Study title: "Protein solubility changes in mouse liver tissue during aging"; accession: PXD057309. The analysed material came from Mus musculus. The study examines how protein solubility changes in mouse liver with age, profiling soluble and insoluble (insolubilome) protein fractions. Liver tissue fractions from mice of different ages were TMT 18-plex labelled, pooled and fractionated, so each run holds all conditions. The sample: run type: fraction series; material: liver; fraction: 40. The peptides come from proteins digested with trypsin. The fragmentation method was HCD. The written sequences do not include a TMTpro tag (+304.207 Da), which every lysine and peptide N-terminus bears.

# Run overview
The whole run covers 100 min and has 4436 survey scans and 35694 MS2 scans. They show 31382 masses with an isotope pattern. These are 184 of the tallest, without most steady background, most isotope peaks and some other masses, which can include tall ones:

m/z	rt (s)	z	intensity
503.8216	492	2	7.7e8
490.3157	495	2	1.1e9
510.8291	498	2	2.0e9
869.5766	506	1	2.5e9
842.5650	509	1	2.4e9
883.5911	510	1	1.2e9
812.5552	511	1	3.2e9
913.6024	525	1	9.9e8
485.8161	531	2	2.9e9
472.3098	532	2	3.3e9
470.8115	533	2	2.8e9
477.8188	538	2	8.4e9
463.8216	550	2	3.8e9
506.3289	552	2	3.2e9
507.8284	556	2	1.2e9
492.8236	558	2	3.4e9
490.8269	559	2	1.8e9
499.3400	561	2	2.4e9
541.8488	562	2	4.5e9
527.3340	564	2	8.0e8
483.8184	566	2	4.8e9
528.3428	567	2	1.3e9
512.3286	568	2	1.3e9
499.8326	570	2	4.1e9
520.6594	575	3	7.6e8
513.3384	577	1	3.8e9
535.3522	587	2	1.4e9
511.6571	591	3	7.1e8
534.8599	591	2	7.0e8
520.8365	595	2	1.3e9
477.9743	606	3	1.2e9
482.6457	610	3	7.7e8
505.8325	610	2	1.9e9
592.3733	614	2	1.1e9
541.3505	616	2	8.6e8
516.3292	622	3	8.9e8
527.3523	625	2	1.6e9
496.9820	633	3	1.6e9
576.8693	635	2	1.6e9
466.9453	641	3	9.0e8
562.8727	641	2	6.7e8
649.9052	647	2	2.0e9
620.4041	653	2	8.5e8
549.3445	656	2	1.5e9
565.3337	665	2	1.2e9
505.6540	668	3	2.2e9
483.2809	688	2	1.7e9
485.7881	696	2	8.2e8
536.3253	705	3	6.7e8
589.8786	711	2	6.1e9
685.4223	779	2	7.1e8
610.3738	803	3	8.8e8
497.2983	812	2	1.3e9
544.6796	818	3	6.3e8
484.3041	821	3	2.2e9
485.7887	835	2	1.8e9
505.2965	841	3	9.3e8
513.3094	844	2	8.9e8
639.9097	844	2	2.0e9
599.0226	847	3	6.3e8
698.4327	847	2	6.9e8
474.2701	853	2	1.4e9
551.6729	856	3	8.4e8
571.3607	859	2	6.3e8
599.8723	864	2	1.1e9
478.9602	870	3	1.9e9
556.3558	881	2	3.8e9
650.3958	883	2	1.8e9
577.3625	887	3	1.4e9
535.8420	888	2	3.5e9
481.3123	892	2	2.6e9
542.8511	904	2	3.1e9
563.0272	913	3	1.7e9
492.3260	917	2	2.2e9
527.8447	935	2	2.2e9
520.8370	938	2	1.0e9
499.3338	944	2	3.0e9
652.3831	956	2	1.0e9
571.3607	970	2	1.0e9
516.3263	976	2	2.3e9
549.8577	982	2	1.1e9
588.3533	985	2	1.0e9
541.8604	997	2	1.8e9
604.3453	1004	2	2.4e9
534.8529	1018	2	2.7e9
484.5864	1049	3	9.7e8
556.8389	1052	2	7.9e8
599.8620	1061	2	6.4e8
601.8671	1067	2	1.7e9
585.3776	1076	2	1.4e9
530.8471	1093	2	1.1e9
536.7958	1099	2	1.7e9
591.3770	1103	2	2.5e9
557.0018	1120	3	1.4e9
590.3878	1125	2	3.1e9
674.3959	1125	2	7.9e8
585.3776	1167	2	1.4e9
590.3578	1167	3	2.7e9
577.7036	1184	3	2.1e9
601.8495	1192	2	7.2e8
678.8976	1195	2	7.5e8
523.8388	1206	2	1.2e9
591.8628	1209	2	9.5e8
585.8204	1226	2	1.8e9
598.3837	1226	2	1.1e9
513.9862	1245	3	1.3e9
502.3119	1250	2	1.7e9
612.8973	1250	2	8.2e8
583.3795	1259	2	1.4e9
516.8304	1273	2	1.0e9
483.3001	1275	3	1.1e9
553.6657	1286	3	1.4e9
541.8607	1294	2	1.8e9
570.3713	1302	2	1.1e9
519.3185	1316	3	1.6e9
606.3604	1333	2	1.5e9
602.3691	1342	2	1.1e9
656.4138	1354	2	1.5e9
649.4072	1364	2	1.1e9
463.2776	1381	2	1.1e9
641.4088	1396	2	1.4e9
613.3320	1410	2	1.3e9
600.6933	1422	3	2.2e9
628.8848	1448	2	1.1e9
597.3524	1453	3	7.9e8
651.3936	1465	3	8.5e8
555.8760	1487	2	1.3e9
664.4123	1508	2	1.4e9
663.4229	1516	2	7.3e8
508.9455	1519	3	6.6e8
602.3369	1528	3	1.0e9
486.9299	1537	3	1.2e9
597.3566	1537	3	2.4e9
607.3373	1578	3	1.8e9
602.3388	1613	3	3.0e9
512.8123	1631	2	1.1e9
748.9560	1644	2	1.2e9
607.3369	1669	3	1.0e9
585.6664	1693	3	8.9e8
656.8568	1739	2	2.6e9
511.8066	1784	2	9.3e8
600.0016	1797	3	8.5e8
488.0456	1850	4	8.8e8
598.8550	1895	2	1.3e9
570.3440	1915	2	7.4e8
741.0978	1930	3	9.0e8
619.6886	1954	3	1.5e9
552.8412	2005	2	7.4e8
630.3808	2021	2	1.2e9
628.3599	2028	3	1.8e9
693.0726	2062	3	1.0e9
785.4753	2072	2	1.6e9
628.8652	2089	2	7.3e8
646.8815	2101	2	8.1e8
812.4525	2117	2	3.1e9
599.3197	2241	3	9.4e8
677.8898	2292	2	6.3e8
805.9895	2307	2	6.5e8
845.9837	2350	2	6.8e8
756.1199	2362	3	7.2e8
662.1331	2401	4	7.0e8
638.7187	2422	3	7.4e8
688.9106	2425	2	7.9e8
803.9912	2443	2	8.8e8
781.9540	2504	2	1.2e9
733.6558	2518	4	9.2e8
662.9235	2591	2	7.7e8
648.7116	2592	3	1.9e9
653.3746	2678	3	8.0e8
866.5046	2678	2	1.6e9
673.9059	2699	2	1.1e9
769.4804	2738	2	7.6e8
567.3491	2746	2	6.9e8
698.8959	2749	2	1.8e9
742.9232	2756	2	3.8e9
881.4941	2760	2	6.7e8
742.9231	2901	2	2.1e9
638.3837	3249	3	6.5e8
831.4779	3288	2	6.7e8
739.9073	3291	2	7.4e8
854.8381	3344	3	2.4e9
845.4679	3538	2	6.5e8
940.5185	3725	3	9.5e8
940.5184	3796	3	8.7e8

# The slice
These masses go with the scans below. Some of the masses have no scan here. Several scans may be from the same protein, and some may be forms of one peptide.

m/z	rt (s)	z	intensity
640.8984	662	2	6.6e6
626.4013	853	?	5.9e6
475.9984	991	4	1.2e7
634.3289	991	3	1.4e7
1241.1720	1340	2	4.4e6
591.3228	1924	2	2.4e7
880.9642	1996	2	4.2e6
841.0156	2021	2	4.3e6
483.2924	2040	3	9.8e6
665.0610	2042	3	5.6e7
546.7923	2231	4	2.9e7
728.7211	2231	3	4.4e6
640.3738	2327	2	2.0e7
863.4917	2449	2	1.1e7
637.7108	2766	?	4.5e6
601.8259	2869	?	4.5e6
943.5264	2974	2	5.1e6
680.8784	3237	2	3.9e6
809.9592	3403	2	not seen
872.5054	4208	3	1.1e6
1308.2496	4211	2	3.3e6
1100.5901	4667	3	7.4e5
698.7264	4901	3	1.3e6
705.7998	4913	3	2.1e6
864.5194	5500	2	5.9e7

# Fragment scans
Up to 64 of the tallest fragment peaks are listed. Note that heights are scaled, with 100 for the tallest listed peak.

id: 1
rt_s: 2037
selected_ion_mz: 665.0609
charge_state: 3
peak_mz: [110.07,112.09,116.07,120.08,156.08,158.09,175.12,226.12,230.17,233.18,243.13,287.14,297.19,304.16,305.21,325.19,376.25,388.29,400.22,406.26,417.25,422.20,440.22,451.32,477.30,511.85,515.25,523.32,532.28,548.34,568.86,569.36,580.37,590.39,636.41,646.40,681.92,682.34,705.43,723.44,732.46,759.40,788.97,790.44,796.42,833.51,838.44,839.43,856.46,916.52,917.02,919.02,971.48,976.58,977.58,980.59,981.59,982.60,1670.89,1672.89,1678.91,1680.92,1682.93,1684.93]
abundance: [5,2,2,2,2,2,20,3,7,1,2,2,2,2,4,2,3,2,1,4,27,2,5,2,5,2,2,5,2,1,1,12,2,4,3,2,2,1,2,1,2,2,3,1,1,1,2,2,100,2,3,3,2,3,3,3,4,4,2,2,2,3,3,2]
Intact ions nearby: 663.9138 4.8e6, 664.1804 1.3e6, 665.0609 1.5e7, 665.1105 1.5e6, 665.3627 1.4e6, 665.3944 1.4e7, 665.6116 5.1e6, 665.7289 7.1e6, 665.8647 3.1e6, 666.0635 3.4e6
Possible sequences:
1) TALKDPGAVDLER	secure
Source protein: MIF4G domain-containing protein (Mif4gd, Q3UBZ5)
Identified fragments: y1 (175.12) | y2 (304.16) | y3 (417.25) | y4 (532.28) | y7 (759.40) | y8 (856.46) | y9 (971.48) | b1 (406.26) | b2 (477.30) | b3 (590.39) | b4++ (511.85) | b5++ (569.36) | b7++ (646.40) | b8++ (681.92) | b10++ (788.97) | y1-NH3 (158.09) | y2-NH3 (287.14) | y3-NH3 (400.22) | y4-NH3 (515.25) | y8-H2O (838.44) | y8-NH3 (839.43) | PGA internal (226.12) | LE internal (243.13) | PGAV internal (325.19) | PGAVD internal (440.22) | KD internal (548.34) | ALKD internal (732.46) | Imm-R-NH3 (112.09) | whole tag (305.21)

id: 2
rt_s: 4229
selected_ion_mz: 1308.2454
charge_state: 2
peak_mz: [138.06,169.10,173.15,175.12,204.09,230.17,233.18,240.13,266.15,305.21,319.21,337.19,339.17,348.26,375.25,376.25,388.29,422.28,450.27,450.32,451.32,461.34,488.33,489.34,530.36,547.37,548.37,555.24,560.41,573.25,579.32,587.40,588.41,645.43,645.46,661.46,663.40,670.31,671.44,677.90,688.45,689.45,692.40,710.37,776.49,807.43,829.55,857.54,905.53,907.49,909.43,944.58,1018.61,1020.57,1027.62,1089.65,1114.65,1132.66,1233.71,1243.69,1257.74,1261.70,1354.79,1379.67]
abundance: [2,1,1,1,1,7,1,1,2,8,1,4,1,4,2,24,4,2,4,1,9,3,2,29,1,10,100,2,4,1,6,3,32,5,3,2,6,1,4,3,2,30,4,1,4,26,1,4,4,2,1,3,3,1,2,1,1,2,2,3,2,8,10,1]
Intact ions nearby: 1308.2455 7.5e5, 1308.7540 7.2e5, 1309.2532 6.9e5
Possible sequences:
1) ALVTPASTSEPPAALELDPK	secure
Source protein: Receptor expression-enhancing protein 6 (Reep6, Q9JM62)
Identified fragments: y1 (451.32) | y2 (548.37) | y3 (663.40) | y4 (776.49) | y5 (905.53) | y6 (1018.61) | y7 (1089.65) | y9 (1257.74) | y10 (1354.79) | y10++ (677.90) | b1 (376.25) | b2 (489.34) | b3 (588.41) | b4 (689.45) | b6 (857.54) | b7 (944.58) | b9 (1132.66) | b10 (1261.70) | y2-H2O (530.36) | b4-H2O (671.44) | b8-H2O (1027.62) | b9-H2O (1114.65) | b10-H2O (1243.69) | a1 (348.26) | a2 (461.34) | a3 (560.41) | a4 (661.46) | a6 (829.55) | a10 (1233.71) | PA internal (169.10) | PAA internal (240.13) | PPA internal (266.15) | PPAA internal (337.19) | PPAAL internal (450.27) | PASTSE internal (573.25) | PPAALE internal (579.32) | whole tag (305.21)

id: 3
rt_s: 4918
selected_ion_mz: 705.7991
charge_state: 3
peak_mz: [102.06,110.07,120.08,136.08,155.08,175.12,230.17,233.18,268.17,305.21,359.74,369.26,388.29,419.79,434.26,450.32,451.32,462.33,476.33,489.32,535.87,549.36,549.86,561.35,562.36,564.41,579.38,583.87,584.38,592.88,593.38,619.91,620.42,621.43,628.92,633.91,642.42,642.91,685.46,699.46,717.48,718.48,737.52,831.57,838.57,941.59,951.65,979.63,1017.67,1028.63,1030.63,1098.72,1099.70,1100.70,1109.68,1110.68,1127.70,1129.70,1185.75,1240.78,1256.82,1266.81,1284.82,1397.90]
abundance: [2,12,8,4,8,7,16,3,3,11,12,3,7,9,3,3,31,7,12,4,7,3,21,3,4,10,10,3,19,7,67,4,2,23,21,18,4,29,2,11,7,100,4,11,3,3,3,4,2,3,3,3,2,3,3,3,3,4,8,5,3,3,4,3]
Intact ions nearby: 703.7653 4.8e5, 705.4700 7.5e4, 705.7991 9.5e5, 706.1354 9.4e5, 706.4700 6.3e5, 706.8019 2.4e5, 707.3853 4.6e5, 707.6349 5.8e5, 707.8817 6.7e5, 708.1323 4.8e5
Possible sequences:
1) KTLFSVLPGLK	secure
Source protein: Inter alpha-trypsin inhibitor, heavy chain 4 (Itih4, A6X935)
Identified fragments: y1 (451.32) | y2 (564.41) | y3 (621.43) | y4 (718.48) | y4++ (359.74) | y5 (831.57) | y7 (1017.67) | b1 (737.52) | b1++ (369.26) | b2 (838.57) | b2++ (419.79) | b3 (951.65) | b3++ (476.33) | b4 (1098.72) | b4++ (549.86) | b5 (1185.75) | b5++ (593.38) | b6 (1284.82) | b6++ (642.91) | b7 (1397.90) | b7++ (699.46) | b5-H2O++ (584.38) | b6-H2O (1266.81) | b6-H2O++ (633.91) | a6 (1256.82) | PG internal (155.08) | LPG internal (268.17) | Imm-F (120.08) | whole tag (305.21)

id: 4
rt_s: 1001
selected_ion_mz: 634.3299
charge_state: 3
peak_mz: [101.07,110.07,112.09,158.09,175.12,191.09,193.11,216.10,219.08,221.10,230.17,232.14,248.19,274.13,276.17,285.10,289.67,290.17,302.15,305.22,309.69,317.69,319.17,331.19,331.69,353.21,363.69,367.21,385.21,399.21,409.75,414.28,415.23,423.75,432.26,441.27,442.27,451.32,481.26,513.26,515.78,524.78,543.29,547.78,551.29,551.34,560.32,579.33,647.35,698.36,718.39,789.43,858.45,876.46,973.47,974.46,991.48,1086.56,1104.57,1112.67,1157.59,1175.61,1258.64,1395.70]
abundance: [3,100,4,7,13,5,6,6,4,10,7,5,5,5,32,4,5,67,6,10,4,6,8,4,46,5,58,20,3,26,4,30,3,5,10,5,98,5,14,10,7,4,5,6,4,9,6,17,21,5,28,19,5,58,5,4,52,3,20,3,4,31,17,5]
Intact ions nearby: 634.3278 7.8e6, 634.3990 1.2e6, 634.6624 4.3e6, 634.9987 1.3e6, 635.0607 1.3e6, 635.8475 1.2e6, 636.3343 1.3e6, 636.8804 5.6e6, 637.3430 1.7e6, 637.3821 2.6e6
Possible sequences:
1) HHM[Oxidation]ALDSAASQLSGR	secure
Source protein: Receptor expression-enhancing protein 6 (Reep6, Q9JM62)
Identified fragments: y1 (175.12) | y2 (232.14) | y3 (319.17) | y4 (432.26) | y5 (560.32) | y6 (647.35) | y7 (718.39) | y8 (789.43) | y9 (876.46) | y10 (991.48) | y11 (1104.57) | y12 (1175.61) | b1 (442.27) | b2 (579.33) | b2++ (290.17) | b3++ (363.69) | b4++ (399.21) | b6++ (513.26) | y1-NH3 (158.09) | y3-NH3 (302.15) | y4-NH3 (415.23) | y5-NH3 (543.29) | y9-H2O (858.45) | y10-H2O (973.47) | y10-NH3 (974.46) | y11-H2O (1086.56) | y12-H2O (1157.59) | y13-CH4SO (1258.64) | y14-CH4SO (1395.70) | b7-H2O++ (547.78) | a1 (414.28) | a2 (551.34) | M[Oxidation]A-CO internal (191.09) | SQ internal (216.10) | M[Oxidation]A internal (219.08) | HM[Oxidation] internal (285.10) | Imm-Q (101.07) | Imm-H (110.07) | Imm-R-NH3 (112.09) | whole tag (305.22)

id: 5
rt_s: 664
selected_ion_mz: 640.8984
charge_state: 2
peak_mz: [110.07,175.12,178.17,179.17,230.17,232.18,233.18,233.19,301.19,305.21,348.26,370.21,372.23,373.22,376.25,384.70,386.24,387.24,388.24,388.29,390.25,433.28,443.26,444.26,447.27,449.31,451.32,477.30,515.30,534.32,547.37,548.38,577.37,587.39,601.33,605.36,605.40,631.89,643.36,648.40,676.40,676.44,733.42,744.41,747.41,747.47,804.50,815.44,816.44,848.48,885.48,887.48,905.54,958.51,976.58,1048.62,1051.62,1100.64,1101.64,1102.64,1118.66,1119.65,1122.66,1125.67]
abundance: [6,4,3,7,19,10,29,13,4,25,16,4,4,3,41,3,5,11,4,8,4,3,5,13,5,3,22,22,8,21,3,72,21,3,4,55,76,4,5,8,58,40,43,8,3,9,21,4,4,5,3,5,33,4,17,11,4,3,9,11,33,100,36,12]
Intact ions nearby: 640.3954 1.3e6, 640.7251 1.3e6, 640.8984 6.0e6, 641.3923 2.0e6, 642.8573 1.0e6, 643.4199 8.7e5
Possible sequences:
1) ASAAQPK	probable
Source protein: Nucleolar MIF4G domain-containing protein 1 (Nom1, Q3UFM5)
Identified fragments: y1 (451.32) | y2 (548.38) | y3 (676.44) | y4 (747.47) | y6 (905.54) | b1 (376.25) | b3 (534.32) | b4 (605.36) | b5 (733.42) | a1 (348.26) | a4 (577.37) | precursor-H2O++ (631.89) | whole tag (305.21)

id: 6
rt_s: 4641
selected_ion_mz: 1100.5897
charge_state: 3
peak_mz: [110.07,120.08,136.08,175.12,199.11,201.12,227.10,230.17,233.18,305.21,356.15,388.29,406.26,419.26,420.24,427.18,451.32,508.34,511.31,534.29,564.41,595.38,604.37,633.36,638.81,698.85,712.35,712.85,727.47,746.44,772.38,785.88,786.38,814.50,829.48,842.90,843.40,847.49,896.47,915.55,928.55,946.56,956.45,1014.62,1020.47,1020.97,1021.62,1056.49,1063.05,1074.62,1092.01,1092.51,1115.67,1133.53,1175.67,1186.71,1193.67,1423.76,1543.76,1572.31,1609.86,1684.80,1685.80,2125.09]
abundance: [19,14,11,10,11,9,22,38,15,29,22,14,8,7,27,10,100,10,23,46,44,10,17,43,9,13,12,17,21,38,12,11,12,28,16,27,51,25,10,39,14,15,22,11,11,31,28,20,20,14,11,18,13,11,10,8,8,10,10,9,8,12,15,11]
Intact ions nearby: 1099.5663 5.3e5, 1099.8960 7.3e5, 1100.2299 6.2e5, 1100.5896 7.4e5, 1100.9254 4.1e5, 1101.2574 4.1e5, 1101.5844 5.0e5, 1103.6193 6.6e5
Possible sequences:
1) NDVITVQTPAFAESVTEGDVRWEK	secure
Source protein: Dihydrolipoyllysine-residue succinyltransferase component of 2-oxoglutarate dehydrogenase complex, mitochondrial (Dlst, Q9D2G2)
Identified fragments: y1 (451.32) | y5 (1021.62) | y5++ (511.31) | y7 (1193.67) | y9 (1423.76) | y11 (1609.86) | y16 (2125.09) | y16++ (1063.05) | b1 (419.26) | b2 (534.29) | b3 (633.36) | b4 (746.44) | b5 (847.49) | b6 (946.56) | b7 (1074.62) | b8 (1175.67) | y13-H2O++ (896.47) | b5-H2O (829.48) | b6-H2O (928.55) | Imm-F (120.08) | whole tag (305.21)

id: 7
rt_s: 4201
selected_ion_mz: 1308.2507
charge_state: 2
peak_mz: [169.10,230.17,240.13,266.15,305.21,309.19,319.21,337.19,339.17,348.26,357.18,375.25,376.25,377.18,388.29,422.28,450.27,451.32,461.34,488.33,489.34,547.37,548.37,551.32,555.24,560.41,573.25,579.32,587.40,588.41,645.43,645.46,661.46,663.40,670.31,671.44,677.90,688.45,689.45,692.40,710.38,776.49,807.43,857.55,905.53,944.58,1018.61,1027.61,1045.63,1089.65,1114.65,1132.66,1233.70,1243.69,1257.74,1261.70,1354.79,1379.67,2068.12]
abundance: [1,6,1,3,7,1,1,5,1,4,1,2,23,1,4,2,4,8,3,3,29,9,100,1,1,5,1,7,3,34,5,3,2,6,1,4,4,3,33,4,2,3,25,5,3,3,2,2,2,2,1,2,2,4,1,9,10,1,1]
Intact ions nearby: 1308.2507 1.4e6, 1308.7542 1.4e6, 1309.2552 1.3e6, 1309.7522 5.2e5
The same precursor as scan 2 and at about the same time. The peaks in common include that scan's y3, y4, y5, y6, y7, y9, y10 and y10++.
Possible sequences:
1) ALVTPASTSEPPAALELDPK	secure
Source protein: Receptor expression-enhancing protein 6 (Reep6, Q9JM62)
Identified fragments: y1 (451.32) | y2 (548.37) | y3 (663.40) | y4 (776.49) | y5 (905.53) | y6 (1018.61) | y7 (1089.65) | y9 (1257.74) | y10 (1354.79) | y10++ (677.90) | b1 (376.25) | b2 (489.34) | b3 (588.41) | b4 (689.45) | b6 (857.55) | b7 (944.58) | b8 (1045.63) | b9 (1132.66) | b10 (1261.70) | b18 (2068.12) | b4-H2O (671.44) | b8-H2O (1027.61) | b9-H2O (1114.65) | b10-H2O (1243.69) | a1 (348.26) | a2 (461.34) | a3 (560.41) | a4 (661.46) | a10 (1233.70) | PA internal (169.10) | PAA internal (240.13) | PPA internal (266.15) | PPAA internal (337.19) | TPAS internal (357.18) | PPAAL internal (450.27) | PASTSE internal (573.25) | PPAALE internal (579.32) | whole tag (305.21)

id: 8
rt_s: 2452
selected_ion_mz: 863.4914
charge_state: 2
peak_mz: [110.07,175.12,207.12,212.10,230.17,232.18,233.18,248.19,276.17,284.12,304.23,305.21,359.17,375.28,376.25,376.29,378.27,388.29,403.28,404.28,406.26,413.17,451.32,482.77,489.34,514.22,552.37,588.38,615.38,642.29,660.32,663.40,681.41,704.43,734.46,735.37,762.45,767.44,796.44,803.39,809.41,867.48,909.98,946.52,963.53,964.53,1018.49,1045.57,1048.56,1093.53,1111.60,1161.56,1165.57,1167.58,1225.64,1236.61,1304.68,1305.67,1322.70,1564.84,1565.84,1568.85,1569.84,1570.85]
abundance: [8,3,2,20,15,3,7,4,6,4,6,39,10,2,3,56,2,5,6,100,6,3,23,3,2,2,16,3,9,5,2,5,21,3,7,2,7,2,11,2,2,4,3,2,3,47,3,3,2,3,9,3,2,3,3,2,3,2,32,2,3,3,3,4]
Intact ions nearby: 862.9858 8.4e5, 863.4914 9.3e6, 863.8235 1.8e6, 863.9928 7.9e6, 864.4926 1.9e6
Possible sequences:
1) VPNFPADETK	secure
Source protein: Glutamine--tRNA ligase (Qars1, Q8BML9)
Identified fragments: y1 (451.32) | y2 (552.37) | y3 (681.41) | y4 (796.44) | y5 (867.48) | y6 (964.53) | y6++ (482.77) | y7 (1111.60) | y8 (1225.64) | y9 (1322.70) | b1 (404.28) | b3 (615.38) | b4 (762.45) | b7 (1045.57) | y3-H2O (663.40) | y6-H2O (946.52) | y9-H2O (1304.68) | y9-NH3 (1305.67) | a1 (376.29) | a4 (734.46) | PN internal (212.10) | PAD internal (284.12) | PNF internal (359.17) | PADE internal (413.17) | PADET internal (514.22) | PNFPAD internal (642.29) | whole tag (305.21)

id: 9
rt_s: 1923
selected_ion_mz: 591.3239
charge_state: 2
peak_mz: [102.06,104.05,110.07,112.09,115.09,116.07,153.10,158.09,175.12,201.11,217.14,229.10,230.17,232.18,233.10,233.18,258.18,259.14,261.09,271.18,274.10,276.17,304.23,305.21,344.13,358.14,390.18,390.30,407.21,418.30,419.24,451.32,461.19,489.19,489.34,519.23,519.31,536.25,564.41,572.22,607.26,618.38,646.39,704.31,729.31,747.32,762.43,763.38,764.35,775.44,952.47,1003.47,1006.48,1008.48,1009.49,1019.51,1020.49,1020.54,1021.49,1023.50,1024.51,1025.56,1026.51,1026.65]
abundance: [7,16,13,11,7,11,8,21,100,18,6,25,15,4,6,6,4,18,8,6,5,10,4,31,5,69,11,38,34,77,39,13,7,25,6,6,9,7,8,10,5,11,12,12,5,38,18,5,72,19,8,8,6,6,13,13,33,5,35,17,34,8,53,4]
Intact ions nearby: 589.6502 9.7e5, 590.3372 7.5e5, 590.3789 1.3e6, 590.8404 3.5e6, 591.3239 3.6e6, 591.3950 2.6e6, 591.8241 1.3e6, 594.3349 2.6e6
Possible sequences:
1) IPMEMTR	secure
Source protein: Large ribosomal subunit protein uL23m (Mrpl23, O35972)
Identified fragments: y1 (175.12) | y2 (276.17) | y3 (407.21) | y4 (536.25) | y6 (764.35) | b1 (418.30) | b3 (646.39) | b4 (775.44) | y1-NH3 (158.09) | y2-NH3 (259.14) | y3-NH3 (390.18) | y4-NH3 (519.23) | y6-NH3 (747.32) | a1 (390.30) | PM-CO internal (201.11) | PM internal (229.10) | MT internal (233.10) | ME internal (261.09) | PME internal (358.14) | PMEM internal (489.19) | Imm-E (102.06) | Imm-M (104.05) | Imm-R-NH3 (112.09) | whole tag (305.21)

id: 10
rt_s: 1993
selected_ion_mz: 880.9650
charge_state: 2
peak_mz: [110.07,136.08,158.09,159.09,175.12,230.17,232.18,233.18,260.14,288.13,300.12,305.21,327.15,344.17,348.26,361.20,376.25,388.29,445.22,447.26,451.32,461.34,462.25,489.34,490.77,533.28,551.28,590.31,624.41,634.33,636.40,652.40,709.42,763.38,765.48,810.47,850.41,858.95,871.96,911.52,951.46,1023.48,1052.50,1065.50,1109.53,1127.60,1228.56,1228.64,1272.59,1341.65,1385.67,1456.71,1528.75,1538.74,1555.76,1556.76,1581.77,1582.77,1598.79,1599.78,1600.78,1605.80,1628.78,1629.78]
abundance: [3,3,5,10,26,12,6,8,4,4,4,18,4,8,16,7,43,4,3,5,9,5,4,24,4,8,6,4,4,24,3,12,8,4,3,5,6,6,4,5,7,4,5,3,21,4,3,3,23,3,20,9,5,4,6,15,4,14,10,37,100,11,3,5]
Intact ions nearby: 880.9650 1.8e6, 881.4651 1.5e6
Possible sequences:
1) ALYGTTSETATWR	secure
Source protein: Neprilysin (Mme, Q61391)
Identified fragments: y1 (175.12) | y2 (361.20) | y3 (462.25) | y4 (533.28) | y5 (634.33) | y6 (763.38) | y7 (850.41) | y8 (951.46) | y9 (1052.50) | y10 (1109.53) | y11 (1272.59) | y12 (1385.67) | b1 (376.25) | b2 (489.34) | b3 (652.40) | b4 (709.42) | b5 (810.47) | b6 (911.52) | b8 (1127.60) | b9 (1228.64) | y1-NH3 (158.09) | y2-NH3 (344.17) | y3-NH3 (445.22) | a1 (348.26) | a2 (461.34) | a3 (624.41) | precursor-H2O++ (871.96) | TW-CO internal (260.14) | TW internal (288.13) | Imm-Y (136.08) | Imm-W (159.09) | whole tag (305.21)

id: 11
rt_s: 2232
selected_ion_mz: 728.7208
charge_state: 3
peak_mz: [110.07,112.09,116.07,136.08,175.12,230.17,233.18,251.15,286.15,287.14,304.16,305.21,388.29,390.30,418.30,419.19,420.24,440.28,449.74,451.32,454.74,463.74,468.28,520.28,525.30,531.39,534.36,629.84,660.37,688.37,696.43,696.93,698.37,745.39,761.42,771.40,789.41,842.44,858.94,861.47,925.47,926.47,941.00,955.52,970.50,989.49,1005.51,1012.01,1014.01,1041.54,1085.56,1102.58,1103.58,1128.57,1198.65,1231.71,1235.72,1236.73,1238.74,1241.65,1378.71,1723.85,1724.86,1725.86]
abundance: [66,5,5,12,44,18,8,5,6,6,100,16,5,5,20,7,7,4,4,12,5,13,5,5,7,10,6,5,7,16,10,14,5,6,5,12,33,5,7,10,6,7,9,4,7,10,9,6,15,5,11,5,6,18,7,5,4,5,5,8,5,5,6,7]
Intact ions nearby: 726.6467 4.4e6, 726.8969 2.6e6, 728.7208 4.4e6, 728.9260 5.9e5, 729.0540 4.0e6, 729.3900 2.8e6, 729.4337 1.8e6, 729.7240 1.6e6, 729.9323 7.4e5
Possible sequences:
1) YGYTHLSAGELLRDER	secure
Source protein: UMP-CMP kinase (Cmpk1, Q9DBP5)
Identified fragments: y1 (175.12) | y2 (304.16) | y3 (419.19) | y11++ (629.84) | y12++ (698.37) | y15++ (858.94) | b1 (468.28) | b2 (525.30) | b3 (688.37) | b4 (789.41) | b5 (926.47) | b5++ (463.74) | b6++ (520.28) | b14++ (941.00) | y2-H2O (286.15) | y2-NH3 (287.14) | y8-NH3 (970.50) | y9-NH3 (1041.54) | y10-NH3 (1128.57) | y11-NH3 (1241.65) | y12-NH3 (1378.71) | b4-H2O (771.40) | b5-H2O++ (454.74) | a1 (440.28) | a3 (660.37) | a4 (761.42) | HL internal (251.15) | Imm-H (110.07) | Imm-R-NH3 (112.09) | Imm-Y (136.08) | whole tag (305.21)

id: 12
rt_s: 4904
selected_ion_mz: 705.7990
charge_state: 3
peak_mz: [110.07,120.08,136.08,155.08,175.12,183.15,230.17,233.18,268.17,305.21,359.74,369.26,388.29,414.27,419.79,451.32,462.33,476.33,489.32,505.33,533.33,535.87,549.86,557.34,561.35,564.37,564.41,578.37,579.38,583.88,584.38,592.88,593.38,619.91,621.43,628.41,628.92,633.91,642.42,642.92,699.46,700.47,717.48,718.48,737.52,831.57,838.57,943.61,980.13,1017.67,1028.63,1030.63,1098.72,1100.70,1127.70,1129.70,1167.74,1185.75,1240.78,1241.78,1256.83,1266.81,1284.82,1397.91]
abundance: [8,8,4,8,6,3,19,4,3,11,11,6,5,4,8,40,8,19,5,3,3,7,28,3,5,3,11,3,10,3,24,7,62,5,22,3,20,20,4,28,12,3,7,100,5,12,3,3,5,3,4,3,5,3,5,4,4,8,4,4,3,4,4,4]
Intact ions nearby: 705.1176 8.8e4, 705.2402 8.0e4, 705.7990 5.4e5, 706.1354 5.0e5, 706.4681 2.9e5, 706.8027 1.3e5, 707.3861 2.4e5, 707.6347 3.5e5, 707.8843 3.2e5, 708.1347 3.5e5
The same precursor as scan 3 and at about the same time. Shared peaks include that scan's b7++, y1, y2, y3, y4, y4++, y5 and y7.
Possible sequences:
1) KTLFSVLPGLK	secure
Source protein: Inter alpha-trypsin inhibitor, heavy chain 4 (Itih4, A6X935)
Identified fragments: y1 (451.32) | y2 (564.41) | y3 (621.43) | y4 (718.48) | y4++ (359.74) | y5 (831.57) | y7 (1017.67) | b1 (737.52) | b1++ (369.26) | b2 (838.57) | b2++ (419.79) | b3++ (476.33) | b4 (1098.72) | b4++ (549.86) | b5 (1185.75) | b5++ (593.38) | b6 (1284.82) | b6++ (642.92) | b7 (1397.91) | b7++ (699.46) | y4-H2O (700.47) | b5-H2O (1167.74) | b5-H2O++ (584.38) | b6-H2O (1266.81) | b6-H2O++ (633.91) | a6 (1256.83) | PG internal (155.08) | LPG internal (268.17) | Imm-F (120.08) | whole tag (305.21)

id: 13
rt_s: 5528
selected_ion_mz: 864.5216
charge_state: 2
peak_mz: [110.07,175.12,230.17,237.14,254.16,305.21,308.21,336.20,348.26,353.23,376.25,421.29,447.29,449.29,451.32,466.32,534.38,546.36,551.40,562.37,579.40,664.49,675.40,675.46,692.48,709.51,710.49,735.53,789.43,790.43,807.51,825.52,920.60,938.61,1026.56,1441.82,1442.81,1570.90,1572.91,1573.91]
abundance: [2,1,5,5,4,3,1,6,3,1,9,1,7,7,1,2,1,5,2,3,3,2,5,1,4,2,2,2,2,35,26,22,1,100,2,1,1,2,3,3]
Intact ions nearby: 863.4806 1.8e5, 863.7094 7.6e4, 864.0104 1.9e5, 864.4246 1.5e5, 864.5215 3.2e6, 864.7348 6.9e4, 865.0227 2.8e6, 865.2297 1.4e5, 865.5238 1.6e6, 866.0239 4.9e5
Possible sequences:
1) AAVEDPRVLLLDL	probable
Source protein: Dihydrolipoyllysine-residue succinyltransferase component of 2-oxoglutarate dehydrogenase complex, mitochondrial (Dlst, Q9D2G2)
Identified fragments: y8 (938.61) | b1 (376.25) | b2 (447.29) | b3 (546.36) | b4 (675.40) | b5 (790.43) | y8-H2O (920.60) | b7-NH3 (1026.56) | a1 (348.26) | PR internal (254.16) | PRV internal (353.23) | PRVL internal (466.32) | PRVLL internal (579.40) | PRVLLL internal (692.48) | whole tag (305.21)

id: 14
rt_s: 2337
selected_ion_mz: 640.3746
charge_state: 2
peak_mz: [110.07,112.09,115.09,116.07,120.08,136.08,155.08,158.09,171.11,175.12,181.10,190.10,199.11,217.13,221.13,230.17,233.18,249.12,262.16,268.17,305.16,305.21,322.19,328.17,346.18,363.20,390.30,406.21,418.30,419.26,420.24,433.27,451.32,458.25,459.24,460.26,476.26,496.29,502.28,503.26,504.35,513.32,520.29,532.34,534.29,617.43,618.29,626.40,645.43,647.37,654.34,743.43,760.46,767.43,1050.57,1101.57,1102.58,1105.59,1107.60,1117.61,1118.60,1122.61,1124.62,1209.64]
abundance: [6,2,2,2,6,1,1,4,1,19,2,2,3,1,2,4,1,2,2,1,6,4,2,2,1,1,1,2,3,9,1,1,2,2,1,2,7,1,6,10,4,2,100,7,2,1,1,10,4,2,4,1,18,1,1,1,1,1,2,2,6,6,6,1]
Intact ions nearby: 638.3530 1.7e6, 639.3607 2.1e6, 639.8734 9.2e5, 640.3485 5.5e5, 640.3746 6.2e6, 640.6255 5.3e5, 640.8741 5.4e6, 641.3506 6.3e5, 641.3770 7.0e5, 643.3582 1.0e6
Possible sequences:
1) NIIDPTFR	secure
Source protein: Di-N-acetylchitobiase (Ctbs, Q8R242)
Identified fragments: y1 (175.12) | y2 (322.19) | y4 (520.29) | b1 (419.26) | b2 (532.34) | b3 (645.43) | b4 (760.46) | y1-NH3 (158.09) | y2-NH3 (305.16) | y3-NH3 (406.21) | y4-H2O (502.28) | y4-NH3 (503.26) | y5-NH3 (618.29) | b4-NH3 (743.43) | a2 (504.35) | a3 (617.43) | PT-CO internal (171.11) | PT-H2O internal (181.10) | PT internal (199.11) | TF-CO internal (221.13) | TF internal (249.12) | PTF-H2O internal (328.17) | PTF internal (346.18) | Imm-R-NH3 (112.09) | Imm-F (120.08) | whole tag (305.21)
Likely interfering peptide: YADLPGIAR (2+, m/z 640.37): y5 (513.32) | y6 (626.40) | b3 (654.34) | b4 (767.43)

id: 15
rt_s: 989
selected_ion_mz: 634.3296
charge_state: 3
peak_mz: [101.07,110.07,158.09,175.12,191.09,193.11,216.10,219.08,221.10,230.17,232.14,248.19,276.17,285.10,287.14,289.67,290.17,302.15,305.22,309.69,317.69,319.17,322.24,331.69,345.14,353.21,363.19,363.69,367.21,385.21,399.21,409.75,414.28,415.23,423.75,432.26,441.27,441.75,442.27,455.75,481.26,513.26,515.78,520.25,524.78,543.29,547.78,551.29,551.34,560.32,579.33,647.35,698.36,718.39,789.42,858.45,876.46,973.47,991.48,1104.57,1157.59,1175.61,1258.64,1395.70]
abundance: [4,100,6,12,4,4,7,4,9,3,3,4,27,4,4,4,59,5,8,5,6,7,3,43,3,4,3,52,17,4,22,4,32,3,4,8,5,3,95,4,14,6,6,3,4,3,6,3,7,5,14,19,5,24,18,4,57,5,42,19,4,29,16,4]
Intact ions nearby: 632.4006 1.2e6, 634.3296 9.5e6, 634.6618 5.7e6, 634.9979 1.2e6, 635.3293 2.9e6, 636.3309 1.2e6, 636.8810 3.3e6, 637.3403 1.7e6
Same precursor as scan 4 and at about the same time. Shared peaks include scan 4's y5, y6, y7, y8, y9, y10, y11 and y12.
Possible sequences:
1) HHM[Oxidation]ALDSAASQLSGR	secure
Source protein: Receptor expression-enhancing protein 6 (Reep6, Q9JM62)
Identified fragments: y1 (175.12) | y2 (232.14) | y3 (319.17) | y4 (432.26) | y5 (560.32) | y6 (647.35) | y7 (718.39) | y8 (789.42) | y9 (876.46) | y10 (991.48) | y11 (1104.57) | y12 (1175.61) | b1 (442.27) | b2 (579.33) | b2++ (290.17) | b3++ (363.69) | b4++ (399.21) | b5++ (455.75) | b6++ (513.26) | y1-NH3 (158.09) | y3-NH3 (302.15) | y4-NH3 (415.23) | y5-NH3 (543.29) | y9-H2O (858.45) | y10-H2O (973.47) | y12-H2O (1157.59) | y13-CH4SO (1258.64) | y14-CH4SO (1395.70) | b7-H2O++ (547.78) | a1 (414.28) | a2 (551.34) | M[Oxidation]A-CO internal (191.09) | SQ internal (216.10) | M[Oxidation]A internal (219.08) | HM[Oxidation] internal (285.10) | ASQ internal (287.14) | DSAA internal (345.14) | Imm-Q (101.07) | Imm-H (110.07) | whole tag (305.22)

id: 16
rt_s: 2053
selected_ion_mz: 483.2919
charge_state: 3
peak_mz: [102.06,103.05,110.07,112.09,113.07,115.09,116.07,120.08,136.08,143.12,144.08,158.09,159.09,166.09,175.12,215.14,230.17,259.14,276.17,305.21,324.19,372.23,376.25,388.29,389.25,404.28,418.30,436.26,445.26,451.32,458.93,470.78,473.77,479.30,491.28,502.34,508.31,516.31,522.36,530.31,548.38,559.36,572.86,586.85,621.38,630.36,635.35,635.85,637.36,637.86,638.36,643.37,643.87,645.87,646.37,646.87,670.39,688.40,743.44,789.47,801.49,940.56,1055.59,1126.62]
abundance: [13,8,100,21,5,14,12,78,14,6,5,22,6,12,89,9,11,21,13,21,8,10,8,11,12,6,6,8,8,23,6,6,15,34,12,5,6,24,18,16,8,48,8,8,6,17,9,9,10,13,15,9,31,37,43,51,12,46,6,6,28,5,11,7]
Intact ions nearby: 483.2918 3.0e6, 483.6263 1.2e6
Possible sequences:
1) ADRIEGILTR	secure
Source protein: Adaptor-related protein 5 complex, sigma 1 subunit (Ap5s1, A2ANC6)
Identified fragments: y1 (175.12) | y2 (276.17) | y3 (389.25) | y4 (502.34) | y5 (559.36) | y6 (688.40) | y7 (801.49) | y8++ (479.30) | b1 (376.25) | b2 (491.28) | b3++ (324.19) | b5++ (445.26) | b6++ (473.77) | b7++ (530.31) | b8++ (586.85) | y1-NH3 (158.09) | y2-NH3 (259.14) | y3-NH3 (372.23) | y6-H2O (670.39) | y8-NH3 (940.56) | y8-NH3++ (470.78) | y9-NH3 (1055.59) | b3-NH3 (630.36) | b4-NH3 (743.44) | b5-H2O++ (436.26) | LT internal (215.14) | Imm-E (102.06) | Imm-R-NH3 (112.09) | whole tag (305.21)

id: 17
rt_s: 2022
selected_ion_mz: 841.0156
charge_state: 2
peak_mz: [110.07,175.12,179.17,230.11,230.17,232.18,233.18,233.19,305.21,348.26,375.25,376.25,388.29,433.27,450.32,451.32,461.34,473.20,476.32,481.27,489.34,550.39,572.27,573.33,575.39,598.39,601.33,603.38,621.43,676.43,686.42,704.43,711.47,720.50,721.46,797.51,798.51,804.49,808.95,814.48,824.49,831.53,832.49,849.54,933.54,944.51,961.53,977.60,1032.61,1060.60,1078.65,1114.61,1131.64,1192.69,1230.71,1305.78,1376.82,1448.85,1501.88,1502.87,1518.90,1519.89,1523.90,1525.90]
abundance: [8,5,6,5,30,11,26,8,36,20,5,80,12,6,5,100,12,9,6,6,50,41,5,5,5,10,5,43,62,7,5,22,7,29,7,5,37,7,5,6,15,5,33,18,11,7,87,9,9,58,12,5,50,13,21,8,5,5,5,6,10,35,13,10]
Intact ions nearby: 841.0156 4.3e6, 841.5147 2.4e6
Possible sequences:
1) AINTQEVAVK	secure
Source protein: Huntingtin-interacting protein 1 (Hip1, Q8VD75)
Identified fragments: y1 (451.32) | y2 (550.39) | y3 (621.43) | y4 (720.50) | y5 (849.54) | y6 (977.60) | y7 (1078.65) | y8 (1192.69) | y9 (1305.78) | b1 (376.25) | b2 (489.34) | b3 (603.38) | b4 (704.43) | b5 (832.49) | b6 (961.53) | b7 (1060.60) | b8 (1131.64) | b9 (1230.71) | y5-H2O (831.53) | b4-H2O (686.42) | b5-H2O (814.48) | b6-NH3 (944.51) | b8-NH3 (1114.61) | a1 (348.26) | a2 (461.34) | a3 (575.39) | a4 (676.43) | a5 (804.49) | a6 (933.54) | a7 (1032.61) | TQ internal (230.11) | NTQE internal (473.20) | whole tag (305.21)

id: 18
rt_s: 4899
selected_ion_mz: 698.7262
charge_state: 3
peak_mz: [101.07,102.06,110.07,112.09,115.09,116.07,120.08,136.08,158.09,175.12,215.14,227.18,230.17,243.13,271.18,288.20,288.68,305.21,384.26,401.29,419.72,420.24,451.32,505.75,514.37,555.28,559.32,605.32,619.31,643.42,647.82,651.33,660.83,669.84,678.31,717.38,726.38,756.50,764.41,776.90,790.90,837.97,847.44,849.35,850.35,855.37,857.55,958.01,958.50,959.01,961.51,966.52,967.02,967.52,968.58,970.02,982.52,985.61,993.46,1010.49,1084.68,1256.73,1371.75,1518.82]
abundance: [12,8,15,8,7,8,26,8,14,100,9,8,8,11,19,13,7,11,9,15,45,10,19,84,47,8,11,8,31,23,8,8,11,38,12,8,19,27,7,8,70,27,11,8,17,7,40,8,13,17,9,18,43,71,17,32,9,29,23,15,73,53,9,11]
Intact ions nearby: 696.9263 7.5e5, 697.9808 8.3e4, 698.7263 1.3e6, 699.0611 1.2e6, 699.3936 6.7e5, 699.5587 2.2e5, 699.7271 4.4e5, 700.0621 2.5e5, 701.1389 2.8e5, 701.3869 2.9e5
Possible sequences:
1) DRFDGDVQTLELLLR	secure
Source protein: Uncharacterized aarF domain-containing protein kinase 5 (Adck5, Q80V03)
Identified fragments: y1 (175.12) | y2 (288.20) | y3 (401.29) | y4 (514.37) | y5 (643.42) | y6 (756.50) | y7 (857.55) | y8 (985.61) | y9 (1084.68) | y11 (1256.73) | y12 (1371.75) | y13 (1518.82) | y14++ (837.97) | b1 (420.24) | b2++ (288.68) | b4++ (419.72) | b6 (1010.49) | b6++ (505.75) | b7++ (555.28) | b8++ (619.31) | b9++ (669.84) | b10++ (726.38) | b11++ (790.90) | b12++ (847.44) | y1-NH3 (158.09) | y2-NH3 (271.18) | y3-NH3 (384.26) | y8-NH3 (968.58) | b2-NH3 (559.32) | b6-NH3 (993.46) | b9-H2O++ (660.83) | b10-H2O++ (717.38) | TL internal (215.14) | LL internal (227.18) | LE internal (243.13) | Imm-Q (101.07) | Imm-E (102.06) | Imm-R-NH3 (112.09) | Imm-F (120.08) | whole tag (305.21)

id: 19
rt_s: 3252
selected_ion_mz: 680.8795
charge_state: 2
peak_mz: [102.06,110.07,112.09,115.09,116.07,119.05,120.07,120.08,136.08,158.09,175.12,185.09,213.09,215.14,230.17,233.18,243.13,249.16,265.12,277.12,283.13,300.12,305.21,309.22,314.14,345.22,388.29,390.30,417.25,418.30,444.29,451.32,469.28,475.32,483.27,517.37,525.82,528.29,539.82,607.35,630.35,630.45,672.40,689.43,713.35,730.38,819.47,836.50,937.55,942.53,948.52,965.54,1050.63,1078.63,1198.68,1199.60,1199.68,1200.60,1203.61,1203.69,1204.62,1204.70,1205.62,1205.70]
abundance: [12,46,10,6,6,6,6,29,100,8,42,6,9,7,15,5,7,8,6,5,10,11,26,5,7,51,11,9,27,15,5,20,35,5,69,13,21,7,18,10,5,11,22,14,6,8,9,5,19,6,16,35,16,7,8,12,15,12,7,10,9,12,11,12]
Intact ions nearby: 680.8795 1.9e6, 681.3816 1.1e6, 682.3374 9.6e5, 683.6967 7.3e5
Possible sequences:
1) RIDFELYT	probable
Source protein: CD2 antigen cytoplasmic tail-binding protein 2 (Cd2bp2, Q9CWK3)
Identified fragments: y1 (120.07) | y2 (283.13) | b3 (689.43) | b4 (836.50) | b5 (965.54) | b5++ (483.27) | b6 (1078.63) | b6++ (539.82) | y1-H2O (102.06) | y2-H2O (265.12) | b3-NH3 (672.40) | b4-NH3 (819.47) | b5-NH3 (948.52) | a5 (937.55) | a6 (1050.63) | Imm-R-NH3 (112.09) | Imm-F (120.08) | Imm-Y (136.08) | whole tag (305.21)

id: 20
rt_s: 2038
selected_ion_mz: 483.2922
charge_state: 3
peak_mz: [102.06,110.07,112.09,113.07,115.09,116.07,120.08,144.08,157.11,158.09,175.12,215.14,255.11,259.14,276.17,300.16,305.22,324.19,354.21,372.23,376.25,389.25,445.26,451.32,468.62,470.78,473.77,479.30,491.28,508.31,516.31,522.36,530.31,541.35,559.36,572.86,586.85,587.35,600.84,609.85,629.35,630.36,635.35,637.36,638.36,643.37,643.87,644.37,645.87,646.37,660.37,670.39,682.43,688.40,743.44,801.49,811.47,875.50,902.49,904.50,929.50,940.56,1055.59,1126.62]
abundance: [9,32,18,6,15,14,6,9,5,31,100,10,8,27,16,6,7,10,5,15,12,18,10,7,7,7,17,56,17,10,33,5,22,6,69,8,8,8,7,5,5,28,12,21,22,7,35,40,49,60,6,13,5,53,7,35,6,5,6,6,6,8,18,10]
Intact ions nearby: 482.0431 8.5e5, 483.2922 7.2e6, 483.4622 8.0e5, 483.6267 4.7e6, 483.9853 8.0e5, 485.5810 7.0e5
The same precursor as scan 16 and at about the same time. The peaks in common include scan 16's b8++, y1, y2, y3, y5, y6, y7 and y8++.
Possible sequences:
1) ADRIEGILTR	secure
Source protein: Adaptor-related protein 5 complex, sigma 1 subunit (Ap5s1, A2ANC6)
Identified fragments: y1 (175.12) | y2 (276.17) | y3 (389.25) | y5 (559.36) | y6 (688.40) | y7 (801.49) | y8++ (479.30) | b1 (376.25) | b2 (491.28) | b3++ (324.19) | b5++ (445.26) | b6++ (473.77) | b7++ (530.31) | b8++ (586.85) | y1-H2O (157.11) | y1-NH3 (158.09) | y2-NH3 (259.14) | y3-NH3 (372.23) | y5-H2O (541.35) | y6-H2O (670.39) | y8-NH3 (940.56) | y8-NH3++ (470.78) | y9-NH3 (1055.59) | b3-NH3 (630.36) | b4-NH3 (743.44) | b6-NH3 (929.50) | LT internal (215.14) | IEG internal (300.16) | Imm-E (102.06) | Imm-R-NH3 (112.09) | whole tag (305.22) | b8++ iso1 (587.35)

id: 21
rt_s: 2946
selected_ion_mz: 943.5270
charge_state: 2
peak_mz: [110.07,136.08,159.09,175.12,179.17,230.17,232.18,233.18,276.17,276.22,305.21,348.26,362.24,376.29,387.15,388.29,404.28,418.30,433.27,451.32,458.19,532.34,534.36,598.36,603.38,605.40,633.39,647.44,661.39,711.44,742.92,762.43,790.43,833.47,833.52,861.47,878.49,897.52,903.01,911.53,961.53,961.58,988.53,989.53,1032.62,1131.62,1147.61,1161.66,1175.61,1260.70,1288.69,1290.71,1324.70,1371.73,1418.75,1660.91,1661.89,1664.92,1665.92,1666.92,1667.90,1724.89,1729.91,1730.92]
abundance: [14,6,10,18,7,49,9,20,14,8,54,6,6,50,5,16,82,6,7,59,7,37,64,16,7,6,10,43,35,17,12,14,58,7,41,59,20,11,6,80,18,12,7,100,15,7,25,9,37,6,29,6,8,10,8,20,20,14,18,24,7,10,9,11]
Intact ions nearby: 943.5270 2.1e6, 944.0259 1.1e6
Possible sequences:
1) VQEEAQWLM[Oxidation]K	secure
Source protein: Cytochrome P450 2C40 (Cyp2c40, P56657)
Identified fragments: y1 (451.32) | y2 (598.36) | y3 (711.44) | y4 (897.52) | b1 (404.28) | b2 (532.34) | b3 (661.39) | b4 (790.43) | b5 (861.47) | b6 (989.53) | b7 (1175.61) | b8 (1288.69) | y2-CH4SO (534.36) | y3-CH4SO (647.44) | y4-CH4SO (833.52) | y5-CH4SO (961.58) | y6-CH4SO (1032.62) | y7-CH4SO (1161.66) | y8-CH4SO (1290.71) | b9-CH4SO (1371.73) | a1 (376.29) | a3 (633.39) | a4 (762.43) | a5 (833.47) | a6 (961.53) | a7 (1147.61) | a8 (1260.70) | precursor-CH4SO++ (911.53) | QEE internal (387.15) | QEEA internal (458.19) | Imm-W (159.09) | whole tag (305.21)

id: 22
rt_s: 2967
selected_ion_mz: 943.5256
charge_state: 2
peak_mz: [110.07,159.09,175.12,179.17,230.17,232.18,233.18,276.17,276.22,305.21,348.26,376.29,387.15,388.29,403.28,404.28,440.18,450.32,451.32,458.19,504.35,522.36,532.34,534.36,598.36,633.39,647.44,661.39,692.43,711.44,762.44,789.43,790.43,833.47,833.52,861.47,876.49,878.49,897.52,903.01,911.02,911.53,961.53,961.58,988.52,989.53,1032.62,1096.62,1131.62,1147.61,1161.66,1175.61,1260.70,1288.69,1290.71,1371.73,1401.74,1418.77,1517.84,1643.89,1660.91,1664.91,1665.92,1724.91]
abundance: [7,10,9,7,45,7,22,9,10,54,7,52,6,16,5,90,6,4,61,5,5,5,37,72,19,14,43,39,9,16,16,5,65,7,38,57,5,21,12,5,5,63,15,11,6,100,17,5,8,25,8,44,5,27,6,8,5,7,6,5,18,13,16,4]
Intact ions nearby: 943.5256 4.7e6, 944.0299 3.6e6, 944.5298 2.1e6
The same precursor as scan 21 and at about the same time. Shared peaks include scan 21's b5, b6, b7, b8, y1, y2, y3 and y4.
Possible sequences:
1) VQEEAQWLM[Oxidation]K	secure
Source protein: Cytochrome P450 2C40 (Cyp2c40, P56657)
Identified fragments: y1 (451.32) | y2 (598.36) | y3 (711.44) | y4 (897.52) | y6 (1096.62) | b1 (404.28) | b2 (532.34) | b3 (661.39) | b4 (790.43) | b5 (861.47) | b6 (989.53) | b7 (1175.61) | b8 (1288.69) | y2-CH4SO (534.36) | y3-CH4SO (647.44) | y4-CH4SO (833.52) | y5-CH4SO (961.58) | y6-CH4SO (1032.62) | y7-CH4SO (1161.66) | y8-CH4SO (1290.71) | y9-CH4SO (1418.77) | b9-CH4SO (1371.73) | a1 (376.29) | a2 (504.35) | a3 (633.39) | a4 (762.44) | a5 (833.47) | a6 (961.53) | a7 (1147.61) | a8 (1260.70) | precursor-CH4SO++ (911.53) | QEE internal (387.15) | QEEA internal (458.19) | Imm-W (159.09) | whole tag (305.21)

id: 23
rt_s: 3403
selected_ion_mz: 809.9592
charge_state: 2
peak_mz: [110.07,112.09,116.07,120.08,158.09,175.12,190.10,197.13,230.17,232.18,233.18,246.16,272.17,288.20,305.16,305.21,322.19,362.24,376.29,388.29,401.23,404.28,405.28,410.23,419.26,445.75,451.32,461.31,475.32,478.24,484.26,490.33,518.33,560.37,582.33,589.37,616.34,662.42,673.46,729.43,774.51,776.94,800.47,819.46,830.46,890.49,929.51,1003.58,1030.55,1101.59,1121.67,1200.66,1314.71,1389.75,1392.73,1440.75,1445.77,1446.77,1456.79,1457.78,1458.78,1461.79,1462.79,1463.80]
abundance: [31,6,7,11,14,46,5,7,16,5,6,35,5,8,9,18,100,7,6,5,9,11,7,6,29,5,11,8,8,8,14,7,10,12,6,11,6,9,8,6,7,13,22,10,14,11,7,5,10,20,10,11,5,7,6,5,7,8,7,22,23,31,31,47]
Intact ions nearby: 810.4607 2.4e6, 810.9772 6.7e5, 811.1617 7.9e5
Possible sequences:
1) NVATEALGALEAR	secure
Source protein: Receptor expression-enhancing protein 6 (Reep6, Q9JM62)
Identified fragments: y1 (175.12) | y2 (246.16) | y6 (616.34) | y7 (729.43) | y8 (800.47) | y9 (929.51) | y10 (1030.55) | y11 (1101.59) | y12 (1200.66) | b1 (419.26) | b2 (518.33) | b3 (589.37) | b5 (819.46) | b6 (890.49) | b7 (1003.58) | y1-NH3 (158.09) | a2 (490.33) | Imm-R-NH3 (112.09) | whole tag (305.21)

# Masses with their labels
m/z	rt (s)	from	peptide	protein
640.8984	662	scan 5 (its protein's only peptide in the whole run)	ASAAQPK	Nom1 (rests on one peptide)
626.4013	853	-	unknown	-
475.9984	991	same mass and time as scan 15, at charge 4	HHM[Oxidation]ALDSAASQLSGR	Reep6
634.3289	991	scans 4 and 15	HHM[Oxidation]ALDSAASQLSGR	Reep6
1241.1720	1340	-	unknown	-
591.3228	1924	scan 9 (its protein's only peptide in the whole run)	IPMEMTR	Mrpl23 (rests on one peptide)
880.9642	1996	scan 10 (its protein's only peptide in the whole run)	ALYGTTSETATWR	Mme (rests on one peptide)
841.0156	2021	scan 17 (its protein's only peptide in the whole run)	AINTQEVAVK	Hip1 (rests on one peptide)
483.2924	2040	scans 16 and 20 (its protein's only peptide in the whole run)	ADRIEGILTR	Ap5s1 (rests on one peptide)
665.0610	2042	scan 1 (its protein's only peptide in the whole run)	TALKDPGAVDLER	Mif4gd (rests on one peptide)
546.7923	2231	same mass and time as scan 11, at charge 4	YGYTHLSAGELLRDER	Cmpk1
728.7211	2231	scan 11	YGYTHLSAGELLRDER	Cmpk1
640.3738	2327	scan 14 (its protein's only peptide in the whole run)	NIIDPTFR	Ctbs (rests on one peptide)
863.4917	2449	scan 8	VPNFPADETK	Qars1
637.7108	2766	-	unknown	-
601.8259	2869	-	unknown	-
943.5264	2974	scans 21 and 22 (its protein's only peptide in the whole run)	VQEEAQWLM[Oxidation]K	Cyp2c40 (rests on one peptide)
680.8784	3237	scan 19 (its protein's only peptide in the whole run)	RIDFELYT	Cd2bp2 (rests on one peptide)
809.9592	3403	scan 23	NVATEALGALEAR	Reep6
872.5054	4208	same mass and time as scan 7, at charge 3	ALVTPASTSEPPAALELDPK	Reep6
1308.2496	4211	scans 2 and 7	ALVTPASTSEPPAALELDPK	Reep6
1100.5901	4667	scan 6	NDVITVQTPAFAESVTEGDVRWEK	Dlst
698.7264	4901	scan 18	DRFDGDVQTLELLLR	Adck5
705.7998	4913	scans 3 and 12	KTLFSVLPGLK	Itih4
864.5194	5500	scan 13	AAVEDPRVLLLDL	Dlst

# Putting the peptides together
- Scans 2, 4, 7, 15 and 23: 3 peptides of Receptor expression-enhancing protein 6 (Reep6, Q9JM62). These scans cover residues 16-28, 147-161 and 182-201 of its 201 residues.
- Scans 6 and 13: 2 peptides of Dihydrolipoyllysine-residue succinyltransferase component of 2-oxoglutarate dehydrogenase complex, mitochondrial (Dlst, Q9D2G2). These scans cover residues 69-92 and 442-454 of its 454 residues.